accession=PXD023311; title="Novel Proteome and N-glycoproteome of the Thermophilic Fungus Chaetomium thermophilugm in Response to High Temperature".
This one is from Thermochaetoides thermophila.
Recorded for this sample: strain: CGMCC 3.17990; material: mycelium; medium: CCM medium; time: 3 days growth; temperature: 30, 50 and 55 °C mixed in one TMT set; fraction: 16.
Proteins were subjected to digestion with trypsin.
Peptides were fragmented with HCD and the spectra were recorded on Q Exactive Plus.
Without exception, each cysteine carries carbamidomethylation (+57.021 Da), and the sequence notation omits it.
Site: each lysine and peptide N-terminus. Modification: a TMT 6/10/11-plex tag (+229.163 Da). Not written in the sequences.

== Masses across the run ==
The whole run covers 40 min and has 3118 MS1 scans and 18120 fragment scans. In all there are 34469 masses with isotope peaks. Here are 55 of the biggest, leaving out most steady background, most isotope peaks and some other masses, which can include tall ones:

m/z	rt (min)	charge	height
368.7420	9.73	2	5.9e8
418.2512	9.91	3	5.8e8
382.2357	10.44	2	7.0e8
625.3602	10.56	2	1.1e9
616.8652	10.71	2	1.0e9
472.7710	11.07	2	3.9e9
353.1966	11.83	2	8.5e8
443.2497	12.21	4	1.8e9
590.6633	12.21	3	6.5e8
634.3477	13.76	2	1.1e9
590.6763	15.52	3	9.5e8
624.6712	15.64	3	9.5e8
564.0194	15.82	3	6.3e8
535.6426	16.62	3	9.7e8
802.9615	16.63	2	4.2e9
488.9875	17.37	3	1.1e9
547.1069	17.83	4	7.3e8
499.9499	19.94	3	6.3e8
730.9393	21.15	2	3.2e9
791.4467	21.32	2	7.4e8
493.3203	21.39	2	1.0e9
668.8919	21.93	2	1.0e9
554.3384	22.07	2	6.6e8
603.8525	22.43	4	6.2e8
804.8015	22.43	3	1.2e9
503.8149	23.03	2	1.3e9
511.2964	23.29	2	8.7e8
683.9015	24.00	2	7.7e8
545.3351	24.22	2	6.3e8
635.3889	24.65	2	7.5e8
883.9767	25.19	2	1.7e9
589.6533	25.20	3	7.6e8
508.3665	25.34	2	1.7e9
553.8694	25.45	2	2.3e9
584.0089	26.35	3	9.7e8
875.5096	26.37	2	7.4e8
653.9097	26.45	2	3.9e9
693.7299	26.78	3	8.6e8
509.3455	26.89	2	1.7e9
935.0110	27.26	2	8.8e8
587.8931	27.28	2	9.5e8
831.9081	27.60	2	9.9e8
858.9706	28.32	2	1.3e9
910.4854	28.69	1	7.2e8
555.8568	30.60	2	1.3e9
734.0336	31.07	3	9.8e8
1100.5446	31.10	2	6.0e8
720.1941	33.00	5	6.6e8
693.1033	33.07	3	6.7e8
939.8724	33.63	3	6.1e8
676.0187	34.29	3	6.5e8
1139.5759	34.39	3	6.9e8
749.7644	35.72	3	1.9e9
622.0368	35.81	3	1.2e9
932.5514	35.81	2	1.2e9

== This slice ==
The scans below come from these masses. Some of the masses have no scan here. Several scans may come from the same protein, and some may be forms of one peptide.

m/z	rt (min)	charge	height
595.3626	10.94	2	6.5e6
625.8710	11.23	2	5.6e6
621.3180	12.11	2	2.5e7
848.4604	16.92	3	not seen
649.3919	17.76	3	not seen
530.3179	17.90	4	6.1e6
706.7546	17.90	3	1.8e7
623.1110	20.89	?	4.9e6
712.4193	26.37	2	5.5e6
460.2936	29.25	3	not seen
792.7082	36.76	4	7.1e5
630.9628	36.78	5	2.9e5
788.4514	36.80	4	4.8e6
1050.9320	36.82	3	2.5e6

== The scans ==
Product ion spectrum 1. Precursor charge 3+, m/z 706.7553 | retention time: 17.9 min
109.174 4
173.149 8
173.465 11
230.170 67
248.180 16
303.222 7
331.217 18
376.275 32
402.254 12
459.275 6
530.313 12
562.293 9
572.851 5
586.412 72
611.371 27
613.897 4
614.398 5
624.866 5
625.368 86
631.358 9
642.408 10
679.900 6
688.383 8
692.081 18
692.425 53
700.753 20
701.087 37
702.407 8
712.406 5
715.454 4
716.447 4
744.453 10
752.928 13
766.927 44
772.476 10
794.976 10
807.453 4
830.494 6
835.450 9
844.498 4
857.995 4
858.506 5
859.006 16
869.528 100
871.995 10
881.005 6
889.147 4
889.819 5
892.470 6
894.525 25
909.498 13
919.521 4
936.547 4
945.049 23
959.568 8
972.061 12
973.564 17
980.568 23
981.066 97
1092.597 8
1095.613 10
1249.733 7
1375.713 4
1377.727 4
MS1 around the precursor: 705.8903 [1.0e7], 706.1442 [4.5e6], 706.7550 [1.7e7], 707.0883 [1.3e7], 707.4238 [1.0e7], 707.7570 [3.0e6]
Proposed peptide: TAGATGFGKPGEPLK (confident)
Source protein: Nucleoporin NUP56 (NUP56, G0S8I1, Chaetomium thermophilum)
Annotation: 230.170: tag ion; 303.222: a1; 331.217: b1; 376.275: y1; 402.254: b2; 459.275: b3; 530.313: b4; 586.412: y3; 613.897: y7^2; 614.398: y7^2+i; 625.368: b9^2; 631.358: b5; 642.408: y8^2; 688.383: b6; 700.753: precursor-H2O^3; 701.087: precursor-H2O^3+i; 702.407: b11^2; 715.454: y4; 744.453: y10^2; 766.927: b12^2; 772.476: y5; 794.976: y11^2; 807.453: a7; 830.494: y12^2; 835.450: b7; 859.006: y13^2; 869.528: y6; 871.995: b14^2; 892.470: b8; 894.525: y14^2; 1249.733: b9

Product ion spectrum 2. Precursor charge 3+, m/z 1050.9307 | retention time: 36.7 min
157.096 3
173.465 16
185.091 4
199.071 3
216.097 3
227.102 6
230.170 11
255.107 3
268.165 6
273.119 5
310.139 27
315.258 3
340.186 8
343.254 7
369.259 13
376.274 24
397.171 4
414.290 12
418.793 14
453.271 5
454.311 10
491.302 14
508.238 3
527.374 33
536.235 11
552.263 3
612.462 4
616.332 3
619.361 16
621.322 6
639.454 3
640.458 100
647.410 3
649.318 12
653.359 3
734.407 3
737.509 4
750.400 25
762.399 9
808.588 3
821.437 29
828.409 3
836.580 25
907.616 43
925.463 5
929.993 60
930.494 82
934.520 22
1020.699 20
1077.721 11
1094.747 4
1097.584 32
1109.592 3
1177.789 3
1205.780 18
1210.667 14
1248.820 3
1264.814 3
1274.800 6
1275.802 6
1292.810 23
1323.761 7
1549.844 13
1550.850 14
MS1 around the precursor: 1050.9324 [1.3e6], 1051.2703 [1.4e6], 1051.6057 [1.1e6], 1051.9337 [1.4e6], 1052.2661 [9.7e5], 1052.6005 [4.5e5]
Proposed peptide: IALLPVALGQSPPDPELIYLAMQDK (confident)
Source protein: Homoserine kinase (CTHT_0062710, G0SE72, Chaetomium thermophilum)
Annotation: 157.096: int SP-CO; 185.091: int SP; 216.097: int QS; 227.102: int PE; 230.170: tag ion; 255.107: int GQS-H2O; 268.165: int PVA; 273.119: int GQS; 310.139: int PPD; 315.258: a1; 340.186: int PEL; 343.254: b1; 376.274: y1; 397.171: int SPPD; 414.290: b2; 453.271: int PELI; 491.302: y2; 527.374: b3; 536.235: int PPDPE; 552.263: int PDPEL; 612.462: a4; 616.332: int PELIY; 619.361: y3; 640.458: b4; 649.318: int PPDPEL; 737.509: b5; 750.400: y4; 808.588: a6; 821.437: y5; 836.580: b6; 907.616: b7; 929.993: y14^2; 930.494: y14^2+i; 934.520: y6; 1020.699: b8; 1077.721: b9; 1097.584: y7; 1177.789: a10; 1205.780: b10; 1210.667: y8; 1264.814: a11; 1274.800: b11-H2O; 1275.802: b11-H2O+i; 1292.810: b11; 1323.761: y9; 1549.844: y11; 1550.850: y11+i

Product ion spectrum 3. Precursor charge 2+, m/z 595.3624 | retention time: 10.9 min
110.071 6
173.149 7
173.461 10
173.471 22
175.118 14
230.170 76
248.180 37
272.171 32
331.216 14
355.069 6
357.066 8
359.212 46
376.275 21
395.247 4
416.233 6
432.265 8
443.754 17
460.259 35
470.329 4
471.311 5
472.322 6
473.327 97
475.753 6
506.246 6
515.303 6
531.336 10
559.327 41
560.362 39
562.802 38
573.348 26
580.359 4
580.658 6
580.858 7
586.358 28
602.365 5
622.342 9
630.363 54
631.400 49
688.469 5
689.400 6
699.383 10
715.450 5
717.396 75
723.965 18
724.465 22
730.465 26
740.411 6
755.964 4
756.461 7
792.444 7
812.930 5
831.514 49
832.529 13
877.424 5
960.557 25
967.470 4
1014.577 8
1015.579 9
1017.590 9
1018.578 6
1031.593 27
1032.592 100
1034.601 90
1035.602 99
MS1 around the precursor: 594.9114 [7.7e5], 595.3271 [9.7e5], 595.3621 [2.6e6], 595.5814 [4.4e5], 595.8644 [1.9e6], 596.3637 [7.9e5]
Proposed peptide: ETVASPK (confident)
Source protein: Nucleoporin NUP56 (NUP56, G0S8I1, Chaetomium thermophilum)
Annotation: 230.170: tag ion; 331.216: a1; 359.212: b1; 376.275: y1; 432.265: a2; 460.259: b2; 473.327: y2; 531.336: a3; 559.327: b3; 560.362: y3; 586.358: precursor-H2O^2; 602.365: a4; 630.363: b4; 631.400: y4; 689.400: a5; 699.383: b5-H2O; 717.396: b5; 730.465: y5; 831.514: y6

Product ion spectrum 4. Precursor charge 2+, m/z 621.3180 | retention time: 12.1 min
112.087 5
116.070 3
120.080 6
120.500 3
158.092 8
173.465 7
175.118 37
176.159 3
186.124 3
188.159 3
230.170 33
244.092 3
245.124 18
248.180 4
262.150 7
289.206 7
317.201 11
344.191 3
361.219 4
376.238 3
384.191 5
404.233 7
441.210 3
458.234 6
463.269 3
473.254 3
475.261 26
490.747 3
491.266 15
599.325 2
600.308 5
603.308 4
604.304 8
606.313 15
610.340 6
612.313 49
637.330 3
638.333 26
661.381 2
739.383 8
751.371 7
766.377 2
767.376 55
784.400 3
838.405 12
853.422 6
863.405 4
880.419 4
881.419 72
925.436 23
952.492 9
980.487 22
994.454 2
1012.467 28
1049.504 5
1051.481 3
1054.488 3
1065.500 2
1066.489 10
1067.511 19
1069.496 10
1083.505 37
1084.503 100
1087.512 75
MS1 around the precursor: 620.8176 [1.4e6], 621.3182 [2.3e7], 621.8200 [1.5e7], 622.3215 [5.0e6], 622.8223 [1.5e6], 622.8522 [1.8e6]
Proposed peptide: SSSFENVSR (confident)
Source protein: Putative GTP-binding protein (CTHT_0004810, G0RXZ2, Chaetomium thermophilum)
Annotation: 112.087: R-NH3 immonium; 120.080: F immonium; 158.092: y1-NH3; 175.118: y1; 230.170: tag ion; 244.092: int EN; 245.124: y2-NH3; 262.150: y2; 289.206: a1; 317.201: b1; 344.191: y3-NH3; 361.219: y3; 376.238: a2; 404.233: b2; 458.234: y4-NH3; 463.269: a3; 473.254: b3-H2O; 475.261: y4; 491.266: b3; 604.304: y5; 610.340: a4; 612.313: precursor-H2O^2; 638.333: b4; 739.383: a5; 751.371: y6; 767.376: b5; 838.405: y7; 853.422: a6; 863.405: b6-H2O; 881.419: b6; 925.436: y8; 952.492: a7; 980.487: b7; 1049.504: b8-H2O; 1067.511: b8

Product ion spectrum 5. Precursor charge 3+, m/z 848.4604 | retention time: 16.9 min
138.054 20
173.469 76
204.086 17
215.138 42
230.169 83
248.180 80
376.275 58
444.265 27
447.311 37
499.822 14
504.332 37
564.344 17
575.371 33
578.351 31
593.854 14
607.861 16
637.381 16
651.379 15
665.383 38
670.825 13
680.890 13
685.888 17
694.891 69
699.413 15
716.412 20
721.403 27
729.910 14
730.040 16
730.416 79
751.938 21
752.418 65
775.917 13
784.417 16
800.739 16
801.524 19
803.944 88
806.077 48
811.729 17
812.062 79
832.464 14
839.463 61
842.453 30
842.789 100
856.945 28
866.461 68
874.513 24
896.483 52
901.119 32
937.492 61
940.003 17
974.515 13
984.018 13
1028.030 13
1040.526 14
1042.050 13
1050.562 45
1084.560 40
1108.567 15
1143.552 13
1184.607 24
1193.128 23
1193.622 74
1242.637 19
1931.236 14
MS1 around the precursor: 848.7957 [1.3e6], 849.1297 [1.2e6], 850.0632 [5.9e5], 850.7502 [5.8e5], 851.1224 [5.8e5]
Proposed peptide: VDKPQTSSSAFANSSMAK (confident)
Source protein: Nucleoporin NUP56 (NUP56, G0S8I1, Chaetomium thermophilum)
Annotation: 230.169: tag ion; 376.275: y1; 444.265: b2; 447.311: y2; 564.344: b6^2; 578.351: y3; 607.861: b7^2; 651.379: b8^2; 665.383: y4; 685.888: b9-H2O^2; 694.891: b9^2; 721.403: b10-H2O^2; 730.416: b10^2; 752.418: y5; 801.524: b3; 803.944: b11^2; 839.463: b12^2; 842.453: precursor-H2O^3; 842.789: precursor-NH3^3; 866.461: y6; 896.483: b13^2; 937.492: y7; 940.003: b14^2; 974.515: b15-H2O^2; 1040.526: b16-NH3^2; 1042.050: y16-NH3^2; 1050.562: y16^2; 1084.560: y8; 1242.637: y10

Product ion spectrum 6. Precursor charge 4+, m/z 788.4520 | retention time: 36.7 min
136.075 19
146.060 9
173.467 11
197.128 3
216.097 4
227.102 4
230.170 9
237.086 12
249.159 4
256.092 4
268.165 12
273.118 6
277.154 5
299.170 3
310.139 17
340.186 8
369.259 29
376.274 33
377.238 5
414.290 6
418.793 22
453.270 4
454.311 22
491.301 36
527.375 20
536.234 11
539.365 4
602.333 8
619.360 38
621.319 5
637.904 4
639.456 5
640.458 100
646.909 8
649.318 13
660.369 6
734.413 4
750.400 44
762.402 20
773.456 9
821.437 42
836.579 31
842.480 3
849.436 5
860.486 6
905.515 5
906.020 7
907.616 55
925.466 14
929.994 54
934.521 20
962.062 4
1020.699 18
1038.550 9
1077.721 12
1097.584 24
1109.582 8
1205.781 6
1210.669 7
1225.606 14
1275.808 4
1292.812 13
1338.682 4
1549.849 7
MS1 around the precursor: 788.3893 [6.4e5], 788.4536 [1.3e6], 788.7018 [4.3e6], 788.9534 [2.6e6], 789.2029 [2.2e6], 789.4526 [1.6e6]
The same neutral mass as scan 2, in a different charge state and at about the same time. Shared peaks include that scan's y3, y4, y5, y6, y7, y8, y11 and y14^2.
Proposed peptide: IALLPVALGQSPPDPELIYLAMQDK (confident)
Source protein: Homoserine kinase (CTHT_0062710, G0SE72, Chaetomium thermophilum)
Annotation: 136.075: Y immonium; 197.128: int PV; 216.097: int QS; 227.102: int PE; 230.170: tag ion; 249.159: int IY-CO; 268.165: int PVA; 273.118: int GQS; 277.154: int IY; 299.170: int LGQ; 310.139: int PPD; 340.186: int PEL; 376.274: y1; 414.290: b2; 453.270: int PELI; 491.301: y2; 527.375: b3; 536.234: int PPDPE; 602.333: y3-NH3; 619.360: y3; 640.458: b4; 649.318: int PPDPEL; 750.400: y4; 821.437: y5; 836.579: b6; 907.616: b7; 929.994: y14^2; 934.521: y6; 1020.699: b8; 1077.721: b9; 1097.584: y7; 1205.781: b10; 1210.669: y8; 1292.812: b11; 1549.849: y11

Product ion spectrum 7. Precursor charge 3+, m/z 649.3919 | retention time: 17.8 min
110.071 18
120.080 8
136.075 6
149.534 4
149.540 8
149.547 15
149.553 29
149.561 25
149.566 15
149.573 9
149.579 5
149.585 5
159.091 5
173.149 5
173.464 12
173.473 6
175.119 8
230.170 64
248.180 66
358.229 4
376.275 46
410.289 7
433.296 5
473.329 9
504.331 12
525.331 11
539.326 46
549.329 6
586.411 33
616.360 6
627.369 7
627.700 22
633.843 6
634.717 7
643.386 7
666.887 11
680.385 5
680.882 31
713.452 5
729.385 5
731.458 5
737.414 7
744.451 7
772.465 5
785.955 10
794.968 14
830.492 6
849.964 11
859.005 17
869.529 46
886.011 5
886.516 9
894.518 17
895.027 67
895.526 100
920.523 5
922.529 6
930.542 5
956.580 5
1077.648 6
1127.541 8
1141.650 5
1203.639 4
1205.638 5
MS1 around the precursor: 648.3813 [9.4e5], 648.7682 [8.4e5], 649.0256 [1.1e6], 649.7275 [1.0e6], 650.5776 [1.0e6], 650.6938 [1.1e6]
Compared with scan 1, the neutral mass is about 172.09 Da lighter. Recurring here: that scan's y1, y3, y5, y6, y10^2, y11^2 and y12^2. Shifted by that mass, divided by the ion's charge: that scan's b4 to 358.229 (b2 here), b9 to 1077.648 (b7 here), b9^2 to 539.326 (b7^2 here), b11^2 to 616.360 (b9^2 here), b12^2 to 680.882 (b10^2 here).
Proposed peptide: GATGFGKPGEPLK (confident)
Source protein: Nucleoporin NUP56 (NUP56, G0S8I1, Chaetomium thermophilum)
Annotation: 120.080: F immonium; 230.170: tag ion; 358.229: b2; 376.275: y1; 539.326: b7^2; 586.411: y3; 616.360: b9^2; 643.386: precursor-H2O^3; 680.882: b10^2; 744.451: y10^2; 772.465: y5; 785.955: b12^2; 794.968: y11^2; 830.492: y12^2; 869.529: y6; 1077.648: b7

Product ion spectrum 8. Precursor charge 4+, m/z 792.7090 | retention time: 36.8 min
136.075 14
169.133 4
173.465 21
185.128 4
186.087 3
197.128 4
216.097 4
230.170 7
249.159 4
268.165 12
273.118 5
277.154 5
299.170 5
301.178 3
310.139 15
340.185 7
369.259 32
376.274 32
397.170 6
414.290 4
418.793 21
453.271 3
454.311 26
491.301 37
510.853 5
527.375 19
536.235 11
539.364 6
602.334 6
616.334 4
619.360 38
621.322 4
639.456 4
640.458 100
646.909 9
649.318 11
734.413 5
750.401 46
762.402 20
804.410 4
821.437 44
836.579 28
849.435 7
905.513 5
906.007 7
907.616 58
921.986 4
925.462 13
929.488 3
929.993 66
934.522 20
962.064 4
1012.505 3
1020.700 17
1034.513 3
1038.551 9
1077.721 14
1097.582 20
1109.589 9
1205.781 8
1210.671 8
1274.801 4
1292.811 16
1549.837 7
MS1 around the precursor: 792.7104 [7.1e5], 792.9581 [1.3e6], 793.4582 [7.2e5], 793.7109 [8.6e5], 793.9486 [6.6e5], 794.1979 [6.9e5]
Proposed peptide: IALLPVALGQSP[+15.9949]PDPELIYLAMQDK picked at isotope +1 (possible); or IALLPVALGQSPP[+15.9949]DPELIYLAMQDK picked at isotope +1 (possible); or IALLPVALGQSPPDP[+15.9949]ELIYLAMQDK picked at isotope +1 (unlikely)
Localization is not certain.
Source protein: Homoserine kinase (CTHT_0062710, G0SE72, Chaetomium thermophilum)
Annotation under the best match: 136.075: Y immonium; 169.133: int PV-CO; 185.128: int AL; 186.087: int GQ; 197.128: int PV; 216.097: int QS; 230.170: tag ion; 249.159: int IY-CO; 268.165: int PVA; 273.118: int GQS; 277.154: int IY; 299.170: int LGQ; 301.178: y3-H2O^2; 310.139: int PDP; 340.185: int PEL; 376.274: y1; 414.290: b2; 453.271: int PELI; 491.301: y2; 527.375: b3; 602.334: y3-NH3; 616.334: int PELIY; 619.360: y3; 640.458: b4; 750.401: y4; 804.410: y5-NH3; 821.437: y5; 836.579: b6; 907.616: b7; 934.522: y6; 1020.700: b8; 1077.721: b9; 1097.582: y7; 1205.781: b10; 1210.671: y8; 1274.801: b11-H2O; 1292.811: b11; 1549.837: y11

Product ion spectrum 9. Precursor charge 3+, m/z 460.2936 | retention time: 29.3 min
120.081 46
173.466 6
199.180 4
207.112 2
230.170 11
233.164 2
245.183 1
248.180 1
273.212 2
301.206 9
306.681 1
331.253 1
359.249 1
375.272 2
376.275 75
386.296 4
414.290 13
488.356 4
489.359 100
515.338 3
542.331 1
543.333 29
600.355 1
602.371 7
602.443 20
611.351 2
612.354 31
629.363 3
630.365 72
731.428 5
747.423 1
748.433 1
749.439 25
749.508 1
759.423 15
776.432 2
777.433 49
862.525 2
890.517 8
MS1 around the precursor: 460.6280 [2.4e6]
Proposed peptide: AIESFIIK (confident)
Source protein: Homoserine kinase (CTHT_0062710, G0SE72, Chaetomium thermophilum)
Annotation: 120.081: F immonium; 230.170: tag ion; 245.183: y2^2; 273.212: a1; 301.206: b1; 359.249: y1-NH3; 376.275: y1; 386.296: a2; 414.290: b2; 489.359: y2; 515.338: a3; 543.333: b3; 602.371: a4; 602.443: y3; 612.354: b4-H2O; 630.365: b4; 749.439: a5; 749.508: y4; 759.423: b5-H2O; 777.433: b5; 862.525: a6; 890.517: b6

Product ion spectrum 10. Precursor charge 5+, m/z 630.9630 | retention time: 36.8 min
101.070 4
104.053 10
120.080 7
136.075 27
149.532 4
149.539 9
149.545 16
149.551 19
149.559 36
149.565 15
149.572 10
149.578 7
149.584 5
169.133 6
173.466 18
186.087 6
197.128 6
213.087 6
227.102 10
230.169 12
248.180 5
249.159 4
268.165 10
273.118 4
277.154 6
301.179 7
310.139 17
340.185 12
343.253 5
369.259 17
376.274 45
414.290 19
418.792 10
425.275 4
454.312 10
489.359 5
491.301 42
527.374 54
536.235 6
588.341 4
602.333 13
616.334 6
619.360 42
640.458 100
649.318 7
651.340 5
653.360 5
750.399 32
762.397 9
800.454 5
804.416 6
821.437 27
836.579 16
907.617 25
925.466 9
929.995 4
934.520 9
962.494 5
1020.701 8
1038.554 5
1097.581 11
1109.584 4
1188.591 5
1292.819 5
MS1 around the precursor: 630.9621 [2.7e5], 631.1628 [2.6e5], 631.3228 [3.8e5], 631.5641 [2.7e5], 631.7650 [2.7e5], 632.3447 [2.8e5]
The same neutral mass as scan 6, in a different charge state and at about the same time. Shared peaks include that scan's y1, y2, y3, y4, y5, y6, y7 and y14^2.
Proposed peptide: IALLPVALGQSPPDPELIYLAMQDK (confident)
Source protein: Homoserine kinase (CTHT_0062710, G0SE72, Chaetomium thermophilum)
Annotation: 101.070: Q immonium; 104.053: M immonium; 136.075: Y immonium; 169.133: int PV-CO; 186.087: int GQ; 197.128: int PV; 213.087: int PD; 227.102: int PE; 230.169: tag ion; 249.159: int IY-CO; 268.165: int PVA; 273.118: int GQS; 277.154: int IY; 301.179: y3-H2O^2; 310.139: int PPD; 340.185: int PEL; 343.253: b1; 376.274: y1; 414.290: b2; 491.301: y2; 527.374: b3; 536.235: int PPDPE; 602.333: y3-NH3; 616.334: int PELIY; 619.360: y3; 640.458: b4; 649.318: int PPDPEL; 750.399: y4; 804.416: y5-NH3; 821.437: y5; 836.579: b6; 907.617: b7; 929.995: y14^2; 934.520: y6; 1020.701: b8; 1097.581: y7; 1292.819: b11

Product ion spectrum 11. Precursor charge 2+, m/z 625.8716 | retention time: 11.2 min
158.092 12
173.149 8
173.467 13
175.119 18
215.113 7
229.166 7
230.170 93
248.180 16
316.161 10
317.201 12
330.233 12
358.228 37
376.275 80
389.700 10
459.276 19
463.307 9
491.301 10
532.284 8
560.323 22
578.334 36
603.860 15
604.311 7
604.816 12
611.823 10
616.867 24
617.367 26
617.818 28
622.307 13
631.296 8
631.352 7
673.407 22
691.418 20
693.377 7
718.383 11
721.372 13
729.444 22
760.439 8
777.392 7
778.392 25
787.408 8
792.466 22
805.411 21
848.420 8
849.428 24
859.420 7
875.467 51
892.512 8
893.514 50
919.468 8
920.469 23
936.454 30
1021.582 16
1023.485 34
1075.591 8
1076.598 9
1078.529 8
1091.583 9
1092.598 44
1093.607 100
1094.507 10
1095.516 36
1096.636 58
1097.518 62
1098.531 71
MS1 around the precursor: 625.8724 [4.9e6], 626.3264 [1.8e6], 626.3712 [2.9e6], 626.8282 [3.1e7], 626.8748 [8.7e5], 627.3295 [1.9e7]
Proposed peptide: QTTISDK (confident)
Source protein: Nucleoporin NUP56 (NUP56, G0S8I1, Chaetomium thermophilum)
Annotation: 230.170: tag ion; 330.233: a1; 358.228: b1; 376.275: y1; 459.276: b2; 491.301: y2; 560.323: b3; 578.334: y3; 616.867: precursor-H2O^2; 617.367: precursor-H2O^2+i; 673.407: b4; 691.418: y4; 760.439: b5; 792.466: y5; 875.467: b6; 893.514: y6
Probably co-isolated: SMSSVGAATGR, charge 2, m/z 626.83; its peaks: 175.119: y1; 532.284: y6; 622.307: b4; 631.352: y7; 718.383: y8; 721.372: b5; 778.392: b6; 805.411: y9; 849.428: b7; 920.469: b8; 936.454: y10

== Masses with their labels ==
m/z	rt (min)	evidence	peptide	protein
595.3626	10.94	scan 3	ETVASPK	NUP56
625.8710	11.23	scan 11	QTTISDK	NUP56
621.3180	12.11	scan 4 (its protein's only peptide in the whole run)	SSSFENVSR	Putative GTP-binding protein (G0RXZ2) (rests on one peptide)
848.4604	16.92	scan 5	VDKPQTSSSAFANSSMAK	NUP56
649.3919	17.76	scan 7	GATGFGKPGEPLK	NUP56
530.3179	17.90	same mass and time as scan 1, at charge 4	TAGATGFGKPGEPLK	NUP56
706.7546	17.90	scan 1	TAGATGFGKPGEPLK	NUP56
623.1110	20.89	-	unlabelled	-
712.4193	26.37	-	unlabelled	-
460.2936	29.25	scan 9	AIESFIIK	Homoserine kinase (G0SE72)
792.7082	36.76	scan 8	IALLPVALGQSP[+15.9949]PDPELIYLAMQDK picked at isotope +1 (site uncertain)	Homoserine kinase (G0SE72)
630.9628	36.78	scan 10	IALLPVALGQSPPDPELIYLAMQDK	Homoserine kinase (G0SE72)
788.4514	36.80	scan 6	IALLPVALGQSPPDPELIYLAMQDK	Homoserine kinase (G0SE72)
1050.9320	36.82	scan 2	IALLPVALGQSPPDPELIYLAMQDK	Homoserine kinase (G0SE72)

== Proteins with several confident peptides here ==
- Scans 1, 3, 5, 7 and 11: 5 peptides of Nucleoporin NUP56 (NUP56, G0S8I1, Chaetomium thermophilum). These scans cover residues 43-49, 105-111, 197-214 and 306-320 of its 524 residues.
- Scans 2, 6, 8, 9 and 10: 2 peptides of Homoserine kinase (CTHT_0062710, G0SE72, Chaetomium thermophilum). These scans cover residues 2-9 and 250-274 of its 357 residues.